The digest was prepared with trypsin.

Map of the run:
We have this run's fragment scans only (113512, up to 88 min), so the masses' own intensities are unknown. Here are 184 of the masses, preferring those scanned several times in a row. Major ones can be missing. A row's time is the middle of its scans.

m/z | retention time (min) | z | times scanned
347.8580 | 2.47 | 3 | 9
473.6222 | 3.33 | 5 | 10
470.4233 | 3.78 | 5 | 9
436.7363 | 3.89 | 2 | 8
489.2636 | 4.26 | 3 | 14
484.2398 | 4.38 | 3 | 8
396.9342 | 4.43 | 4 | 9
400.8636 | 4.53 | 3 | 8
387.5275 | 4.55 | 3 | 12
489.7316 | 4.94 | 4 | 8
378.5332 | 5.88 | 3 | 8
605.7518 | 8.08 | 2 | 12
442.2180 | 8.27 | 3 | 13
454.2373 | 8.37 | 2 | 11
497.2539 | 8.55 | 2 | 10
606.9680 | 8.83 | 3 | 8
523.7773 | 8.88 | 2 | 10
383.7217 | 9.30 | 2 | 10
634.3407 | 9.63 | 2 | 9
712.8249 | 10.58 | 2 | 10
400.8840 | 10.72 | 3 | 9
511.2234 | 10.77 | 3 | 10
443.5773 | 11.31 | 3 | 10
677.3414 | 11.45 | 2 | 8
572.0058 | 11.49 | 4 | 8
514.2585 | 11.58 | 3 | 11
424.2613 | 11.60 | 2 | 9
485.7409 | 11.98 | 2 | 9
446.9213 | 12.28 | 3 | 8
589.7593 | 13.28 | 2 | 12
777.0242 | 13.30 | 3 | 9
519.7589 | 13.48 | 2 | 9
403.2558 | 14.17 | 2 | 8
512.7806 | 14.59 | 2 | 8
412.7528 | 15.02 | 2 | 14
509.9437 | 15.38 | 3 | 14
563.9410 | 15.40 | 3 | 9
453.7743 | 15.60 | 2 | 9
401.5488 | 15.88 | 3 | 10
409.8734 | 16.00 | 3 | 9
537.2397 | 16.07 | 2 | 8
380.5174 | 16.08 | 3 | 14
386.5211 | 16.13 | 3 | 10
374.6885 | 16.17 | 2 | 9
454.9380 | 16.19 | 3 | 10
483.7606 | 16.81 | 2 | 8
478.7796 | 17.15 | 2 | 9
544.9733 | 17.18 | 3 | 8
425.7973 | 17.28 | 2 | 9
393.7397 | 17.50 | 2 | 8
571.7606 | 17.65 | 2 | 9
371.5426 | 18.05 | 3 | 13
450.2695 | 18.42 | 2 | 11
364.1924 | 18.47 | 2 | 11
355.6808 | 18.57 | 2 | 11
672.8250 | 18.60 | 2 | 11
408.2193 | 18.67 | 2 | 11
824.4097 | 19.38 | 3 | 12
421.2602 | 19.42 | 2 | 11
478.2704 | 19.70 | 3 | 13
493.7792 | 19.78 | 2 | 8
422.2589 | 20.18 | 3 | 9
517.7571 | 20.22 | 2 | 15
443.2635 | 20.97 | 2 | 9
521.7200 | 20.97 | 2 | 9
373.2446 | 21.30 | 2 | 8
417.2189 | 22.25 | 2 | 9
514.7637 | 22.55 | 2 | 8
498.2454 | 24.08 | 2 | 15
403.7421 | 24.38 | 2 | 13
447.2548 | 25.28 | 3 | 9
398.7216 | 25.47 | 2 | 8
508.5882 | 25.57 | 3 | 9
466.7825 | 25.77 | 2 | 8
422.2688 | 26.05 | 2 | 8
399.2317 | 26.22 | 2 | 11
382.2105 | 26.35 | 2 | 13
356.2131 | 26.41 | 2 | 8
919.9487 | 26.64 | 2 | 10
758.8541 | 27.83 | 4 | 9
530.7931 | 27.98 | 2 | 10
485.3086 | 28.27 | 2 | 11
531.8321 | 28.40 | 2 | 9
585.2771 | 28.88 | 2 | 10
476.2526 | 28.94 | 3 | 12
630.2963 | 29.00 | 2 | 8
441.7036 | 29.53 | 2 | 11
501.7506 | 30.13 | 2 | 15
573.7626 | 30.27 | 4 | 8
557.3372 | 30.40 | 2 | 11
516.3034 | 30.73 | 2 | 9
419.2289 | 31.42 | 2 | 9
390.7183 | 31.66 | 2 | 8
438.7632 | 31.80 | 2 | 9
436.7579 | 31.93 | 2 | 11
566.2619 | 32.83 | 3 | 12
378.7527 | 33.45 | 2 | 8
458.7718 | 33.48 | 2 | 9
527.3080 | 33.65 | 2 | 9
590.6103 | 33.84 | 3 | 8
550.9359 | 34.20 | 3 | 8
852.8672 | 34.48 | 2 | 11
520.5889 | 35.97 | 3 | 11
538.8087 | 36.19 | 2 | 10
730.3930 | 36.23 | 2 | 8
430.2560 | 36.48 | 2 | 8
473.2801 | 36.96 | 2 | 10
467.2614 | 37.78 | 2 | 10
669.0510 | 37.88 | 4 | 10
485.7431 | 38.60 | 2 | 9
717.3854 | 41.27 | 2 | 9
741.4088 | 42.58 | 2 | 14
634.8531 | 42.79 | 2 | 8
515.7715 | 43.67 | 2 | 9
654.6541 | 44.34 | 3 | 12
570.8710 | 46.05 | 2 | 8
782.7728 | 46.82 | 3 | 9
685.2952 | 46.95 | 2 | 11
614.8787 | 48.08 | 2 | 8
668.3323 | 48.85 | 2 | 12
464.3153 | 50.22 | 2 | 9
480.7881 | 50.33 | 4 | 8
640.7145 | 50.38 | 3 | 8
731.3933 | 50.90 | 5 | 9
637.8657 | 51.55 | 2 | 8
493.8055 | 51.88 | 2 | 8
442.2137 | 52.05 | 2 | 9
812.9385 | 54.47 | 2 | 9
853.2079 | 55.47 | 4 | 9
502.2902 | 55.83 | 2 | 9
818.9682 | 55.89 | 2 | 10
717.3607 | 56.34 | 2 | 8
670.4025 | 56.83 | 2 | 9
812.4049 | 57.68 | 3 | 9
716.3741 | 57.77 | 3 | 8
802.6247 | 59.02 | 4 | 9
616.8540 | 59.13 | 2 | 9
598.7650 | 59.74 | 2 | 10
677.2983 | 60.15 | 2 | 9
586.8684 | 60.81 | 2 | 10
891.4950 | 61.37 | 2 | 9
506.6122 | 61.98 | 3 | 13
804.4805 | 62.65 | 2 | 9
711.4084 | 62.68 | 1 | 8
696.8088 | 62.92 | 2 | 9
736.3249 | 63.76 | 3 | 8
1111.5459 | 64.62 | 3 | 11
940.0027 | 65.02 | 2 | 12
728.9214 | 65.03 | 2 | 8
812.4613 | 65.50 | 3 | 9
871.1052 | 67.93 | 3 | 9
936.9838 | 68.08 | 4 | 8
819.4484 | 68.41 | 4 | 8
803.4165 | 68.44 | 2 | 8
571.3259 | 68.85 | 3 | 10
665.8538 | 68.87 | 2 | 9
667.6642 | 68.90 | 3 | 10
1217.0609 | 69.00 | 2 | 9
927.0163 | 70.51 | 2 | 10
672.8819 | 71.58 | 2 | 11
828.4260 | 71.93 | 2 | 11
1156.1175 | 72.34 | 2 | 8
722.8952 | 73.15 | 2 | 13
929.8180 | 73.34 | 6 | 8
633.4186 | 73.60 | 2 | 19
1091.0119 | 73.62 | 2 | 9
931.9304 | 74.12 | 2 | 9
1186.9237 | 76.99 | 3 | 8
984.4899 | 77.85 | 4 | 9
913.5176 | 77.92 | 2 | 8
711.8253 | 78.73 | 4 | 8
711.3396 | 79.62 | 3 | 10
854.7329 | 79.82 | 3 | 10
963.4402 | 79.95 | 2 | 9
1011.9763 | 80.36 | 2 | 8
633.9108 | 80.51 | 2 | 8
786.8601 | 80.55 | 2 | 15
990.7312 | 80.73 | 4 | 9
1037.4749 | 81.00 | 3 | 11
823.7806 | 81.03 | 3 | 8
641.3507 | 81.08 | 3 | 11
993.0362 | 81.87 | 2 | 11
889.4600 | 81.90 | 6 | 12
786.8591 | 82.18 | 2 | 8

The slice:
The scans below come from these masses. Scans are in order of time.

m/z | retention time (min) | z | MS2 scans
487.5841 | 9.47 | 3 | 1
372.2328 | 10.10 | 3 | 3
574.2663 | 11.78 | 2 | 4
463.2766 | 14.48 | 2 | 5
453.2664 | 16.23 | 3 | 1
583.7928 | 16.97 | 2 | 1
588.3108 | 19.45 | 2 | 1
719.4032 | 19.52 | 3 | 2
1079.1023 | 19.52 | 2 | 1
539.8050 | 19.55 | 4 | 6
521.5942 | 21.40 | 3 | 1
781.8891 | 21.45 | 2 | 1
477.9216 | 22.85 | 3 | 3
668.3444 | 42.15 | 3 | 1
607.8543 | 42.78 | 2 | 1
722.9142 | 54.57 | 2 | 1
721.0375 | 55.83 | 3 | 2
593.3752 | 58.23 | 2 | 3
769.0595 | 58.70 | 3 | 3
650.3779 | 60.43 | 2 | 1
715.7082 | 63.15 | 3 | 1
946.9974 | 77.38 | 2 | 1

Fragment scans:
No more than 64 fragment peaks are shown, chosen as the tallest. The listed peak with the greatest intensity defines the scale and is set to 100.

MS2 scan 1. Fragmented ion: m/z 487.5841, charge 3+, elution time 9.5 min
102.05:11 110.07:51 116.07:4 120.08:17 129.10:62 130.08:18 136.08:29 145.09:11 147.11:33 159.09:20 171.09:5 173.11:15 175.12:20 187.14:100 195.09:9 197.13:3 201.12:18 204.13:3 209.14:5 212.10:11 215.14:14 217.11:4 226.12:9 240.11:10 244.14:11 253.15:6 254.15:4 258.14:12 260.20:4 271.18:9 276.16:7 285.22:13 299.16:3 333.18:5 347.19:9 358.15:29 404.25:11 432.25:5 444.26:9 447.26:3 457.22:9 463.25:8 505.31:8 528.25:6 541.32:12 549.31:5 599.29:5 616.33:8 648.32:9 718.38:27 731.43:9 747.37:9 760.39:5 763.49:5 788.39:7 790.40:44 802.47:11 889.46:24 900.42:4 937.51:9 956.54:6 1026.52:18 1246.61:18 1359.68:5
Candidate: TLYGHVAATAEAEK (confidence 99%)
Fragment annotation: 110.07 -> Imm-H; 136.08 -> Imm-Y; 147.11 -> y1; 197.13 -> b2-H2O; 215.14 -> b2; 276.16 -> y2; 347.19 -> y3; 457.22 -> YGHV internal; 648.32 -> y6; 790.40 -> y8; 889.46 -> y9; 1026.52 -> y10; 1246.61 -> y12; 1359.68 -> y13

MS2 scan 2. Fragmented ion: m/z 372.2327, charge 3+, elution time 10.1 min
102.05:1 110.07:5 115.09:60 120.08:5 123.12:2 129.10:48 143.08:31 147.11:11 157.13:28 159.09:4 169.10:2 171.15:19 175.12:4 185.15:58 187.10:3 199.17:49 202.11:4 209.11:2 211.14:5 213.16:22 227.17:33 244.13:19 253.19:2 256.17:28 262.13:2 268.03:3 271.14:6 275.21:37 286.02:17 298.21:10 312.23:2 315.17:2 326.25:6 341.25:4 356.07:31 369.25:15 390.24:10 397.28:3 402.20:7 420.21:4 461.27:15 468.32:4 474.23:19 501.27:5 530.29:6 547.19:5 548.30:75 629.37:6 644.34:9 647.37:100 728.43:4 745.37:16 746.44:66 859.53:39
Candidate: AAILVVSADKK (confidence 99%)
Fragment annotation: 115.09 -> a2; 129.10 -> y1-H2O; 143.08 -> b2; 147.11 -> y1; 213.16 -> LV internal; 227.17 -> IL internal; 256.17 -> b3; 275.21 -> y2; 298.21 -> AIL internal; 312.23 -> LVV internal; 315.17 -> ADK internal; 326.25 -> ILV internal; 341.25 -> a4; 369.25 -> b4; 390.24 -> y3; 397.28 -> AILV internal; 461.27 -> y4; 468.32 -> b5; 530.29 -> y5-H2O; 548.30 -> y5; 629.37 -> y6-H2O; 647.37 -> y6; 728.43 -> y7-H2O; 746.44 -> y7; 859.53 -> y8

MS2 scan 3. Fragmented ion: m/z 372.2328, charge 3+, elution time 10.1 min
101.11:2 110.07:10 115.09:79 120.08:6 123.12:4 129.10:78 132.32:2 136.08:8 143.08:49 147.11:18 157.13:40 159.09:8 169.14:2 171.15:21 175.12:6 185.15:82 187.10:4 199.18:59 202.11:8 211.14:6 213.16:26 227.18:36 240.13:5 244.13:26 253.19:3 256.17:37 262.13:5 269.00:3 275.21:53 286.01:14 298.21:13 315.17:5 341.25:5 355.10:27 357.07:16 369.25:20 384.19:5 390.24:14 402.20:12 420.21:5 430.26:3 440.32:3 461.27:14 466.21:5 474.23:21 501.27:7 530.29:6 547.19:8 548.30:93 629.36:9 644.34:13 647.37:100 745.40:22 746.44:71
The same precursor as scan 2 and at about the same time. The peaks in common include scan 2's b4, y1, y2, y3, y4, y5, y6 and y7.
Candidate: AAILVVSADKK (confidence 99%)
Fragment annotation: 101.11 -> Imm-K; 115.09 -> a2; 129.10 -> y1-H2O; 143.08 -> b2; 147.11 -> y1; 213.16 -> LV internal; 227.18 -> IL internal; 244.13 -> DK internal; 256.17 -> b3; 275.21 -> y2; 298.21 -> AIL internal; 315.17 -> ADK internal; 341.25 -> a4; 369.25 -> b4; 390.24 -> y3; 402.20 -> SADK internal; 430.26 -> y8 2+; 461.27 -> y4; 530.29 -> y5-H2O; 548.30 -> y5; 629.36 -> y6-H2O; 647.37 -> y6; 746.44 -> y7

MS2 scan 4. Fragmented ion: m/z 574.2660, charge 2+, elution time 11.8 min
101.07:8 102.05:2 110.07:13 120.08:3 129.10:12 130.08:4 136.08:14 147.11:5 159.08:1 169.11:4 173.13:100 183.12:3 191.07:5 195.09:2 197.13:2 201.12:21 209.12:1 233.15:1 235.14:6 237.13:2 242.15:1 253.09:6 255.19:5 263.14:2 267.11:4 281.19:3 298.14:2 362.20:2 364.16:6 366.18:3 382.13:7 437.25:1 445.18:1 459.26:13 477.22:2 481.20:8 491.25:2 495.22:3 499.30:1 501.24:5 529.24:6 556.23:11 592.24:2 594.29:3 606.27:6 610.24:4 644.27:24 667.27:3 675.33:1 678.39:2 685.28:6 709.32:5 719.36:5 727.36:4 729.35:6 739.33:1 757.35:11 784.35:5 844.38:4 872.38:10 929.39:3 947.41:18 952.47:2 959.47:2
Candidate: TVYVEHDIDG (confidence 99%)
Fragment annotation: 102.05 -> Imm-E; 110.07 -> Imm-H; 136.08 -> Imm-Y; 173.13 -> a2; 191.07 -> y2; 201.12 -> b2; 235.14 -> VY-CO internal; 253.09 -> HD internal; 263.14 -> VY internal; 267.11 -> EH internal; 366.18 -> VEH internal; 382.13 -> EHD internal; 481.20 -> VEHD internal; 491.25 -> VYVE internal; 495.22 -> EHDI internal; 529.24 -> YVEH internal; 556.23 -> y5; 667.27 -> y6-H2O; 685.28 -> y6; 729.35 -> b6; 784.35 -> y7; 844.38 -> b7; 929.39 -> y8-H2O; 947.41 -> y8

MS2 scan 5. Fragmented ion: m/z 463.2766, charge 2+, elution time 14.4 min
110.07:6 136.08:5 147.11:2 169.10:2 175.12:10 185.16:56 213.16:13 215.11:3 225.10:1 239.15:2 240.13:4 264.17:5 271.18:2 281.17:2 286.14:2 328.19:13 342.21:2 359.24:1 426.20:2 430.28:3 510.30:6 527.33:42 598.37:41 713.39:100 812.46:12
Candidate: LVDAPAAIR (confidence 99%)
Fragment annotation: 169.10 -> AP internal; 175.12 -> y1; 185.16 -> a2; 213.16 -> b2; 240.13 -> APA internal; 264.17 -> y5 2+; 271.18 -> y2-NH3; 286.14 -> VDA internal; 328.19 -> b3; 342.21 -> y3-NH3; 359.24 -> y3; 430.28 -> y4; 510.30 -> y5-NH3; 527.33 -> y5; 598.37 -> y6; 713.39 -> y7; 812.46 -> y8

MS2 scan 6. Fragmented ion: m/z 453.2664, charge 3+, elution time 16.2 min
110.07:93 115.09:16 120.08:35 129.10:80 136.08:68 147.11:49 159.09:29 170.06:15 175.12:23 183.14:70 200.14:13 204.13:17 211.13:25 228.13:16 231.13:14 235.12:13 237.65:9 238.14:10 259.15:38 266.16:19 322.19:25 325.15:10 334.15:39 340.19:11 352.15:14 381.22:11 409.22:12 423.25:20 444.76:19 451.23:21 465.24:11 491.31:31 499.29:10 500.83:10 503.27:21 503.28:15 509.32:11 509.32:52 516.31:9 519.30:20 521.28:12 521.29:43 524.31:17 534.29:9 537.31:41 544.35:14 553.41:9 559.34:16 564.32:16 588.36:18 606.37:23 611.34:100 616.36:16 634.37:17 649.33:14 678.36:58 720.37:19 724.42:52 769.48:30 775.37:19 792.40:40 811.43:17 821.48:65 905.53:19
Candidate: KHGTIPLSTYLK (confidence 99%)
Fragment annotation: 110.07 -> Imm-H; 129.10 -> y1-H2O; 136.08 -> Imm-Y; 147.11 -> y1; 266.16 -> b2; 352.15 -> STY internal; 409.22 -> HGTI internal; 465.24 -> LSTY internal; 509.32 -> a5; 519.30 -> b5-H2O; 524.31 -> y4; 537.31 -> b5; 606.37 -> a6; 611.34 -> y5; 616.36 -> b6-H2O; 634.37 -> b6; 724.42 -> y6; 821.48 -> y7

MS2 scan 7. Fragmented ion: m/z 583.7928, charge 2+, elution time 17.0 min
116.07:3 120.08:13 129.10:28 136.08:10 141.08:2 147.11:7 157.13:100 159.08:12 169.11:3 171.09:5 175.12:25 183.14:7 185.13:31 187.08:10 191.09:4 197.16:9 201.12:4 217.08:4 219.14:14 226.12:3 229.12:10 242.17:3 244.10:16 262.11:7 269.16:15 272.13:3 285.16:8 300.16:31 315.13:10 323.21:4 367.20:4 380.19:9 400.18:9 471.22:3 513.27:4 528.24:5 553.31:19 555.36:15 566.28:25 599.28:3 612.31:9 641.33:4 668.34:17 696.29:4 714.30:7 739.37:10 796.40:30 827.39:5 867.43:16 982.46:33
Candidate: AIDAGADGVQIH (confidence 99%)
Fragment annotation: 157.13 -> a2; 185.13 -> b2; 201.12 -> ID-CO internal; 229.12 -> ID internal; 269.16 -> y2; 285.16 -> GVQ internal; 300.16 -> b3; 315.13 -> DAGA internal; 380.19 -> y3-NH3; 400.18 -> DGVQ internal; 553.31 -> y5; 668.34 -> y6; 739.37 -> y7; 796.40 -> y8; 867.43 -> y9; 982.46 -> y10

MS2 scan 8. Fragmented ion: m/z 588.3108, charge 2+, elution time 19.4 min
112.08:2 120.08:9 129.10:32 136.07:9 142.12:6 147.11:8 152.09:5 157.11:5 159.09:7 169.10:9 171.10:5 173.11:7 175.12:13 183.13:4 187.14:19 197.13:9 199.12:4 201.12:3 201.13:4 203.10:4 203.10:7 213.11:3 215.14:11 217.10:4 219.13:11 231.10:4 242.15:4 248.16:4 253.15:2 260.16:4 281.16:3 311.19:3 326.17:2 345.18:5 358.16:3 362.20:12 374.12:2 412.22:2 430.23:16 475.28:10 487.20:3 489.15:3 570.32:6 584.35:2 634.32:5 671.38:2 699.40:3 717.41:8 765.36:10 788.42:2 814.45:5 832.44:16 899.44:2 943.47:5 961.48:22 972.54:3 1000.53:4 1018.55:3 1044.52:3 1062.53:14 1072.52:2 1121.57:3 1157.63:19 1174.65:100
Candidate: LTEDELINTK (confidence 99%)
Fragment annotation: 147.11 -> y1; 197.13 -> b2-H2O; 215.14 -> b2; 248.16 -> y2; 326.17 -> b3-H2O; 345.18 -> y3-NH3; 358.16 -> DEL internal; 362.20 -> y3; 374.12 -> EDE internal; 475.28 -> y4; 487.20 -> EDEL internal; 699.40 -> y6-H2O; 717.41 -> y6; 832.44 -> y7; 943.47 -> y8-H2O; 961.48 -> y8; 1044.52 -> y9-H2O; 1062.53 -> y9

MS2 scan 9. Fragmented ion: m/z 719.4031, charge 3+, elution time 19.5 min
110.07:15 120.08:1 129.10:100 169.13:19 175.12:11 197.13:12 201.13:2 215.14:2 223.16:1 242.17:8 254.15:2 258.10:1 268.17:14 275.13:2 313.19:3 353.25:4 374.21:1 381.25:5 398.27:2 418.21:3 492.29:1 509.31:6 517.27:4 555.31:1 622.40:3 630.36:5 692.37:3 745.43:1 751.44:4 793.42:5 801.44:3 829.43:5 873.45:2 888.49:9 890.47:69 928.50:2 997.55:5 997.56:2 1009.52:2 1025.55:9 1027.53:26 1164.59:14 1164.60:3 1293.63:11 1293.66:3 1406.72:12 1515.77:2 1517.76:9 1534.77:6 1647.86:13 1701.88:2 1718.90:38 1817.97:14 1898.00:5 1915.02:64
Candidate: IKPVALQIEHHPYLVQDR (confidence 99%)
Fragment annotation: 110.07 -> Imm-H; 175.12 -> y1; 268.17 -> PVA internal; 275.13 -> HH internal; 313.19 -> ALQ internal; 374.21 -> PYL internal; 418.21 -> y3; 509.31 -> PVALQ internal; 517.27 -> y4; 630.36 -> y5; 793.42 -> y6; 873.45 -> y7-NH3; 890.47 -> y7; 1009.52 -> y8-H2O; 1027.53 -> y8; 1164.59 -> y9; 1293.63 -> y10; 1406.72 -> y11; 1517.76 -> y12-NH3; 1534.77 -> y12; 1647.86 -> y13; 1701.88 -> y14-NH3; 1718.90 -> y14; 1817.97 -> y15; 1898.00 -> y16-NH3; 1915.02 -> y16

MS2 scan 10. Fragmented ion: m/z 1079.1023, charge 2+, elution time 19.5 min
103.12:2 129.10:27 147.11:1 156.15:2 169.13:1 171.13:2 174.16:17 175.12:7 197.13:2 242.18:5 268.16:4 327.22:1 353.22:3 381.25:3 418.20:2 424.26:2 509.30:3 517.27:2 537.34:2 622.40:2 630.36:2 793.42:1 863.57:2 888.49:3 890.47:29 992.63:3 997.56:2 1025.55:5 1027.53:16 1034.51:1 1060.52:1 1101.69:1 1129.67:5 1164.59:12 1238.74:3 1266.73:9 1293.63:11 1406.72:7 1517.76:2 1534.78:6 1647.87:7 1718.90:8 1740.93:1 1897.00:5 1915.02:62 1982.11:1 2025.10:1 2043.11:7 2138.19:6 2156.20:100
Candidate: IKPVALQIEHHPYLVQDR isolated at M+1 (confidence 99%)
Fragment annotation: 175.12 -> y1; 268.16 -> PVA internal; 381.25 -> PVAL internal; 418.20 -> y3; 517.27 -> y4; 630.36 -> y5; 793.42 -> y6; 863.57 -> b8; 890.47 -> y7; 1027.53 -> y8; 1101.69 -> a10; 1129.67 -> b10; 1164.59 -> y9; 1238.74 -> a11; 1266.73 -> b11; 1293.63 -> y10; 1406.72 -> y11; 1517.76 -> y12-NH3; 1534.78 -> y12; 1647.87 -> y13; 1718.90 -> y14; 1897.00 -> y16-H2O; 1915.02 -> y16; 2025.10 -> y17-H2O; 2043.11 -> y17; 2156.20 -> precursor

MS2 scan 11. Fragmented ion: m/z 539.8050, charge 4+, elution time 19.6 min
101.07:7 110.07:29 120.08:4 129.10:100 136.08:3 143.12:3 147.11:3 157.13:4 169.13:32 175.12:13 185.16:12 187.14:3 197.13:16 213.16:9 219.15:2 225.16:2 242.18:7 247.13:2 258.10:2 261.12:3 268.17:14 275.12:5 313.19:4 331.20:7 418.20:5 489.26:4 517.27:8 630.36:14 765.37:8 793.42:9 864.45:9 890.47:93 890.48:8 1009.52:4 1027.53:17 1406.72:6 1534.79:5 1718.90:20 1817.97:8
The same neutral mass as scan 9, in a different charge state and at about the same time. Recurring here: scan 9's y5, y6, y7, y8, y11, y12, y14 and y15.
Candidate: IKPVALQIEHHPYLVQDR (confidence 98%)
Fragment annotation: 101.07 -> Imm-Q; 110.07 -> Imm-H; 136.08 -> Imm-Y; 175.12 -> y1; 213.16 -> LV internal; 225.16 -> b2-NH3; 247.13 -> HH-CO internal; 261.12 -> PY internal; 268.17 -> PVA internal; 275.12 -> HH internal; 313.19 -> ALQ internal; 418.20 -> y3; 517.27 -> y4; 630.36 -> y5; 793.42 -> y6; 890.47 -> y7; 1009.52 -> y8-H2O; 1027.53 -> y8; 1406.72 -> y11; 1534.79 -> y12; 1718.90 -> y14; 1817.97 -> y15

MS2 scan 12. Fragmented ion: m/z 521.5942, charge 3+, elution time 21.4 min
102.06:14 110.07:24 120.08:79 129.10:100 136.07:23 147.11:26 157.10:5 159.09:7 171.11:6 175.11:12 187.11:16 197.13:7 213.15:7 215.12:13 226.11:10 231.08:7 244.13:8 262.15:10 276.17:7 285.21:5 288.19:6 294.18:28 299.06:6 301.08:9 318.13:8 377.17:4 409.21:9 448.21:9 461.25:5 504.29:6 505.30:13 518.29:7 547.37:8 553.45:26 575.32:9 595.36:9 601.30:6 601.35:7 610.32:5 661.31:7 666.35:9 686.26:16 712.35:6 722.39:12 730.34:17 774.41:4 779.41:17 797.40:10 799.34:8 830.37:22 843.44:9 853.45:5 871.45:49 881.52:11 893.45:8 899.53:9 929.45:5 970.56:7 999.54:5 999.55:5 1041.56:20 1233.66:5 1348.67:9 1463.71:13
Candidate: VDDSFKPLNVADDK (confidence 99%)
Fragment annotation: 120.08 -> Imm-F; 129.10 -> y1-H2O; 147.11 -> y1; 187.11 -> a2; 244.13 -> y2-H2O; 377.17 -> y3; 448.21 -> y4; 610.32 -> PLNVAD internal; 661.31 -> y6; 774.41 -> y7; 853.45 -> y8-H2O; 871.45 -> y8; 999.54 -> y9; 1233.66 -> y11; 1348.67 -> y12; 1463.71 -> y13

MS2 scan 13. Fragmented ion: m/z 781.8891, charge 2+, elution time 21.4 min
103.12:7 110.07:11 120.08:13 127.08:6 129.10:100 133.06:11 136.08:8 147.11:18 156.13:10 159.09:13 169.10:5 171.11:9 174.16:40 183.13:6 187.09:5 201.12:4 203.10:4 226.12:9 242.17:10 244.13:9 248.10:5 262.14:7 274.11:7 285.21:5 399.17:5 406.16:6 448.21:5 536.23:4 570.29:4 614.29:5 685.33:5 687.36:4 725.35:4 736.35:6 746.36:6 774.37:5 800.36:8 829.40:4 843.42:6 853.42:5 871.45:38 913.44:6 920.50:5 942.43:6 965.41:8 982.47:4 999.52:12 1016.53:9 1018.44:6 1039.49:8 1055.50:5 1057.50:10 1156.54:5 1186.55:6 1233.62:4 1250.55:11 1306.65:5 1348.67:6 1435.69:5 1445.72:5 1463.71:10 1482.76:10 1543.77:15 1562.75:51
The same neutral mass as scan 12, in a different charge state and at about the same time. Recurring here: that scan's y4, y8, y12 and y13.
Candidate: VDDSFKPLNVADDK (confidence 90%)
Fragment annotation: 120.08 -> Imm-F; 129.10 -> y1-H2O; 244.13 -> y2-H2O; 262.14 -> y2; 448.21 -> y4; 871.45 -> y8; 1233.62 -> y11; 1348.67 -> y12; 1463.71 -> y13

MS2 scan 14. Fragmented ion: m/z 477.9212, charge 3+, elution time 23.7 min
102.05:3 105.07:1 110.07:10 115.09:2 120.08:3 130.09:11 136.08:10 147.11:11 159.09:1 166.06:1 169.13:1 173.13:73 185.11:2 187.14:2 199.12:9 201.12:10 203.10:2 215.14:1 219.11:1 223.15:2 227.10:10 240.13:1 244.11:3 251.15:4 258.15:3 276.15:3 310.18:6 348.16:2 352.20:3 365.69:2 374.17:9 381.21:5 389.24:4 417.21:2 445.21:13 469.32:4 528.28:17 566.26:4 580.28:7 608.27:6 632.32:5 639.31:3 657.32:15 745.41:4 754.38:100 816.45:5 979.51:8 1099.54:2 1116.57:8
Candidate: TTLHYALNELEK (confidence 99%)
Fragment annotation: 102.05 -> Imm-E; 110.07 -> Imm-H; 130.09 -> y1-NH3; 136.08 -> Imm-Y; 147.11 -> y1; 203.10 -> b2; 258.15 -> y2-H2O; 276.15 -> y2; 352.20 -> TLH internal; 389.24 -> y3; 632.32 -> y5; 745.41 -> y6; 816.45 -> y7; 979.51 -> y8; 1099.54 -> y9-NH3; 1116.57 -> y9
Likely co-fragmented peptide: SIPEFAYK/2 at m/z 477.75, with 201.12 -> b2; 310.18 -> y2; 381.21 -> y3; 528.28 -> y4; 657.32 -> y5; 754.38 -> y6

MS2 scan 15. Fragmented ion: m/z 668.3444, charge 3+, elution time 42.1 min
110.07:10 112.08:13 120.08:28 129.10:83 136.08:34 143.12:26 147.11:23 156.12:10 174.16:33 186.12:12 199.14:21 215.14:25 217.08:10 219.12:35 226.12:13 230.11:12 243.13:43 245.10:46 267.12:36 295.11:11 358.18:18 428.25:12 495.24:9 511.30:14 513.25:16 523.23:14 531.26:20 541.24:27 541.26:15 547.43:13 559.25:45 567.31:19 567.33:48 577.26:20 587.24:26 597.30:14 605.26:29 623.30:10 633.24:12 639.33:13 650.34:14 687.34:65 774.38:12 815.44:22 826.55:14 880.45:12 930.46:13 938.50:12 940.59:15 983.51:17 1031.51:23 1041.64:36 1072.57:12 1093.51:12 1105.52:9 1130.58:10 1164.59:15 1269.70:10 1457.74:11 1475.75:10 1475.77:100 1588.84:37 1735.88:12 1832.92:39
Candidate: GLPM[+15.9949]IPTFVTDKPTGQER (confidence 99%)
Fragment annotation: 120.08 -> Imm-F; 143.12 -> a2; 639.33 -> y11 2+; 650.34 -> b12-NH3 2+; 687.34 -> y6; 815.44 -> y7; 930.46 -> y8; 1031.51 -> y9; 1130.58 -> y10; 1457.74 -> y13-H2O; 1475.75 -> y13; 1588.84 -> y14; 1735.88 -> y15; 1832.92 -> y16

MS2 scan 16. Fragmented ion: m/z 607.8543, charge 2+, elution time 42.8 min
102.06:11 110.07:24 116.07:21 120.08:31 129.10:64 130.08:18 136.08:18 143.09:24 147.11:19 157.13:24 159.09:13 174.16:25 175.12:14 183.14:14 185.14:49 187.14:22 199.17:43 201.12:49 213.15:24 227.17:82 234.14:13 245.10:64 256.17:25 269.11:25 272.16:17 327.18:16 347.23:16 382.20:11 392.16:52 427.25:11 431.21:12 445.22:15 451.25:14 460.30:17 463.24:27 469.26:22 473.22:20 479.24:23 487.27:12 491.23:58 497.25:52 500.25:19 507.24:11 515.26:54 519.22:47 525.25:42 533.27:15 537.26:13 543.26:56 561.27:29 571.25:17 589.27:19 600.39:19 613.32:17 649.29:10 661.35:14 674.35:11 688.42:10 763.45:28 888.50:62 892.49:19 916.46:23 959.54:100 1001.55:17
Candidate: AAIAEADILLSK (confidence 90%)
Fragment annotation: 147.11 -> y1; 234.14 -> y2; 256.17 -> b3; 347.23 -> y3; 688.42 -> y6; 888.50 -> y8; 959.54 -> y9

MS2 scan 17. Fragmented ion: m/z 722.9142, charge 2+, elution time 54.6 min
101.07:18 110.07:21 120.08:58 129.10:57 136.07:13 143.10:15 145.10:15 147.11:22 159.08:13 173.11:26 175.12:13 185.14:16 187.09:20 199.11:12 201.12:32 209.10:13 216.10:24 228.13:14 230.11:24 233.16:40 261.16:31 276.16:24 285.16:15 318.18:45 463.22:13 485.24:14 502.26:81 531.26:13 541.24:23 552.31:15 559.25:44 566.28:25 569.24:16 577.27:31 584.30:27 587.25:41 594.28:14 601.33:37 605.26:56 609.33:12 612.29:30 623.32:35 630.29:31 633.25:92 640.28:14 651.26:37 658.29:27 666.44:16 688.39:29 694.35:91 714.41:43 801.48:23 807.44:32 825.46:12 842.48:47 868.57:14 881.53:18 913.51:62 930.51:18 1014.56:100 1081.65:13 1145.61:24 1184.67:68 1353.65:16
Candidate: FLGLTAQLVPETR (confidence 99%)
Fragment annotation: 101.07 -> Imm-Q; 120.08 -> Imm-F; 175.12 -> y1; 233.16 -> a2; 261.16 -> b2; 276.16 -> y2; 318.18 -> b3; 485.24 -> y4-NH3; 502.26 -> y4; 601.33 -> y5; 714.41 -> y6; 842.48 -> y7; 913.51 -> y8; 1014.56 -> y9; 1184.67 -> y11
Likely co-fragmented peptide: HAIETAAISQSQEIAEDLLK/3 at m/z 723.04, with 209.10 -> b2; 688.39 -> y6; 694.35 -> b7; 801.48 -> y7; 807.44 -> b8; 930.51 -> y8; 1145.61 -> y10

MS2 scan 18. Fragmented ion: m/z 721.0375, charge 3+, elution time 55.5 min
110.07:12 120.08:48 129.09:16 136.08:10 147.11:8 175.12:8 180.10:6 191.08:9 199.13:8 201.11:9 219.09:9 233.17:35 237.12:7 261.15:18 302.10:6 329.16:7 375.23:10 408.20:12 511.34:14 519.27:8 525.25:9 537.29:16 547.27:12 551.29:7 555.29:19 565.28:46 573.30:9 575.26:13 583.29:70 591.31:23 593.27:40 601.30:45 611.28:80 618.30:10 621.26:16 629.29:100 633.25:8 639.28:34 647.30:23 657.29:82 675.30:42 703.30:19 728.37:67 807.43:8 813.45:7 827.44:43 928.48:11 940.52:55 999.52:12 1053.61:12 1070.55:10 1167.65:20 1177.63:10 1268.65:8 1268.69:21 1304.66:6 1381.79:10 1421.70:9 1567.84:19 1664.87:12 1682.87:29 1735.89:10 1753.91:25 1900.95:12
Candidate: FLM[+15.9949]AN[+0.9840]GELTNILVHTDVTR (confidence 95%)
Fragment annotation: 110.07 -> Imm-H; 120.08 -> Imm-F; 175.12 -> y1; 233.17 -> a2; 237.12 -> y4-NH3 2+; 302.10 -> N[+0.9840]GE internal; 375.23 -> y3; 408.20 -> b3; 573.30 -> y5-H2O; 591.31 -> y5; 728.37 -> y6; 827.44 -> y7; 940.52 -> y8; 1053.61 -> y9; 1167.65 -> y10; 1268.69 -> y11; 1381.79 -> y12; 1567.84 -> y14; 1664.87 -> y15-H2O; 1682.87 -> y15; 1735.89 -> y16-H2O; 1753.91 -> y16; 1900.95 -> y17

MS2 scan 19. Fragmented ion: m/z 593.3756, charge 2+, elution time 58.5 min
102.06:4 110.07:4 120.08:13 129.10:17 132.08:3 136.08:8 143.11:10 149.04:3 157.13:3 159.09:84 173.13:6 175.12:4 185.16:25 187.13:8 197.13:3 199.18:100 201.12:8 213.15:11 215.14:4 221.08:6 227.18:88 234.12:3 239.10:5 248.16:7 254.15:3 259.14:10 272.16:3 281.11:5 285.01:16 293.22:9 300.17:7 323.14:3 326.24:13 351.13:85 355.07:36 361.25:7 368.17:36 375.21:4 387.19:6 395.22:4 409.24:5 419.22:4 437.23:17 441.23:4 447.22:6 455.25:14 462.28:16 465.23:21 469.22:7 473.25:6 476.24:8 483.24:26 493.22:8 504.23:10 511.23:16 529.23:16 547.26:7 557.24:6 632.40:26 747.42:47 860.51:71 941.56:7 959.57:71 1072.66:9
Candidate: LLVLDGLTLTK (confidence 99%)
Fragment annotation: 197.13 -> LT-H2O internal; 199.18 -> a2; 215.14 -> LT internal; 227.18 -> b2; 248.16 -> y2; 254.15 -> GLT-H2O internal; 272.16 -> GLT internal; 326.24 -> b3; 361.25 -> y3; 387.19 -> DGLT internal; 632.40 -> y6; 747.42 -> y7; 860.51 -> y8; 941.56 -> y9-H2O; 959.57 -> y9; 1072.66 -> y10

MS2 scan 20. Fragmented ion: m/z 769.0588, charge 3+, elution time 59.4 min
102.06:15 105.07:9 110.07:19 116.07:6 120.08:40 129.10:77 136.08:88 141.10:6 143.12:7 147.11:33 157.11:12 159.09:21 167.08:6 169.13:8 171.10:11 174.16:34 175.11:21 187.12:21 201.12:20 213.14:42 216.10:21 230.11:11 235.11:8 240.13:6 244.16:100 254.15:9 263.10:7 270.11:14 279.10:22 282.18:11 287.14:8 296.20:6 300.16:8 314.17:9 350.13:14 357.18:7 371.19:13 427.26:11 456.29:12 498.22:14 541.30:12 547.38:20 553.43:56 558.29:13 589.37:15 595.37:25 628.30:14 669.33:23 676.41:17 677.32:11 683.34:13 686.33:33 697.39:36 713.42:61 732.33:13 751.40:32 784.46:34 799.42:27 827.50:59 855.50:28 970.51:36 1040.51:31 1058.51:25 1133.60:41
Candidate: none found

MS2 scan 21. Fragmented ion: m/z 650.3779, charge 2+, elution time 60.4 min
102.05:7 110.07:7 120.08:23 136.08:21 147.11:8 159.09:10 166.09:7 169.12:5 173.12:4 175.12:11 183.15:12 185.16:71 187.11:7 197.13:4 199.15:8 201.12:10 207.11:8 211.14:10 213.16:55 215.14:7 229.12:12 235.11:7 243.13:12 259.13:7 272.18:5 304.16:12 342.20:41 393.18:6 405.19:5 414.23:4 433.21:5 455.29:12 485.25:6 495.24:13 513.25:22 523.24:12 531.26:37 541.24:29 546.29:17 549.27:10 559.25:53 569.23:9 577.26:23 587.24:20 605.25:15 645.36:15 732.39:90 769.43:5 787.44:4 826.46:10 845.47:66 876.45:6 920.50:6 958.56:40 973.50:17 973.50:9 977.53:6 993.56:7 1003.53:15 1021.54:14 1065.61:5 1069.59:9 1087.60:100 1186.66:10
Candidate: IVELISVLEER (confidence 99%)
Fragment annotation: 102.05 -> Imm-E; 175.12 -> y1; 185.16 -> a2; 213.16 -> b2; 304.16 -> y2; 342.20 -> b3; 414.23 -> y7-H2O 2+; 433.21 -> y3; 455.29 -> b4; 546.29 -> y4; 645.36 -> y5; 732.39 -> y6; 845.47 -> y7; 958.56 -> y8; 1069.59 -> y9-H2O; 1087.60 -> y9; 1186.66 -> y10

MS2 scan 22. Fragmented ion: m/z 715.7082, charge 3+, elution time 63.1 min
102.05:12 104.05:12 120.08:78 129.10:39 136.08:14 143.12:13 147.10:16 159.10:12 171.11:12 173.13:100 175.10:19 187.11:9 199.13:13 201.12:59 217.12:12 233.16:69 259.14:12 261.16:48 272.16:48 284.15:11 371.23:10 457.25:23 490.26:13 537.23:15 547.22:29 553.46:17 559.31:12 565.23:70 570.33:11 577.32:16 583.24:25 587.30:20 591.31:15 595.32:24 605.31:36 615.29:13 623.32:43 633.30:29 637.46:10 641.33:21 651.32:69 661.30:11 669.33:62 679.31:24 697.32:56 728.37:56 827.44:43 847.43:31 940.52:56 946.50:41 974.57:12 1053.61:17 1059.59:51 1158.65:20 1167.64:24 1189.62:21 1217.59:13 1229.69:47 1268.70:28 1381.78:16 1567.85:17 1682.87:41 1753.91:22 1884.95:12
Against scan 18, the neutral mass is about 15.99 Da lighter. Recurring here: scan 18's y8, y9, y10, y11, y12, y14, y15 and y16. Moved by the same mass: that scan's y17 to 1884.95.
Candidate: FLMAN[+0.9840]GELTNILVHTDVTR (confidence 75%); FLMANGELTNILVHTDVTR isolated at M+1 (confidence 20%)
The extra dalton could be deamidation or an isotope peak.
Fragment annotation for the leading candidate: 102.05 -> Imm-E; 104.05 -> Imm-M; 120.08 -> Imm-F; 233.16 -> a2; 259.14 -> y2-NH3; 261.16 -> b2; 490.26 -> y4; 591.31 -> y5; 728.37 -> y6; 827.44 -> y7; 940.52 -> y8; 1053.61 -> y9; 1167.64 -> y10; 1268.70 -> y11; 1381.78 -> y12; 1567.85 -> y14; 1682.87 -> y15; 1753.91 -> y16; 1884.95 -> y17

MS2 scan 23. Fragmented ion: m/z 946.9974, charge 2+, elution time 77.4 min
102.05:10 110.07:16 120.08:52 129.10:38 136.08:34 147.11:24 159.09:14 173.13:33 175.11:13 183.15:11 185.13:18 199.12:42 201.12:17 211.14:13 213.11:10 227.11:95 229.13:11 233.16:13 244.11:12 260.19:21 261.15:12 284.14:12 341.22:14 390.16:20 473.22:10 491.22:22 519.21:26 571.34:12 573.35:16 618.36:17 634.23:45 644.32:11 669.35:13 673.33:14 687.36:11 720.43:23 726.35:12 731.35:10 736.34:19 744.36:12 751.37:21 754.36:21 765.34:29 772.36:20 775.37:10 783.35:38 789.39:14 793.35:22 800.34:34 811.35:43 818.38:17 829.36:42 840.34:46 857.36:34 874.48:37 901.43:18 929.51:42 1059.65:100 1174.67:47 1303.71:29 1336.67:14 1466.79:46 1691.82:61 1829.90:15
Candidate: SLPEYEDPEIFSLIIK (confidence 90%)
Fragment annotation: 102.05 -> Imm-E; 120.08 -> Imm-F; 129.10 -> y1-H2O; 136.08 -> Imm-Y; 147.11 -> y1; 173.13 -> a2; 201.12 -> b2; 390.16 -> PEY internal; 519.21 -> PEYE internal; 634.23 -> PEYED internal; 1059.65 -> y9; 1174.67 -> y10; 1303.71 -> y11; 1466.79 -> y12

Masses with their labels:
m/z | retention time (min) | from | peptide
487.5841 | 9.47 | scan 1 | TLYGHVAATAEAEK
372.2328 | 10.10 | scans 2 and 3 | AAILVVSADKK
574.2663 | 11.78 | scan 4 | TVYVEHDIDG
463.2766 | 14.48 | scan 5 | LVDAPAAIR
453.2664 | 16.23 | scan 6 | KHGTIPLSTYLK
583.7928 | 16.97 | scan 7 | AIDAGADGVQIH
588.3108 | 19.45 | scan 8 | LTEDELINTK
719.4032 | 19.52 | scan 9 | IKPVALQIEHHPYLVQDR
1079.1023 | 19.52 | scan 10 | IKPVALQIEHHPYLVQDR isolated at M+1
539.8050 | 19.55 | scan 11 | IKPVALQIEHHPYLVQDR
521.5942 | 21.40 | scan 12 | VDDSFKPLNVADDK
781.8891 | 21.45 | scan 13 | VDDSFKPLNVADDK
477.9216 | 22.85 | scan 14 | TTLHYALNELEK
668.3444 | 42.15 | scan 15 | GLPM[+15.9949]IPTFVTDKPTGQER
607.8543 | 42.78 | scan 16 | AAIAEADILLSK
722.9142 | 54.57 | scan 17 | FLGLTAQLVPETR
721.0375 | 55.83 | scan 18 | FLM[+15.9949]AN[+0.9840]GELTNILVHTDVTR
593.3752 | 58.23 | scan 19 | LLVLDGLTLTK
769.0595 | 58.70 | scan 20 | unassigned
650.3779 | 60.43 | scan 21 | IVELISVLEER
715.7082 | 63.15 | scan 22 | FLMAN[+0.9840]GELTNILVHTDVTR (uncertain)
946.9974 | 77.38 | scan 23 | SLPEYEDPEIFSLIIK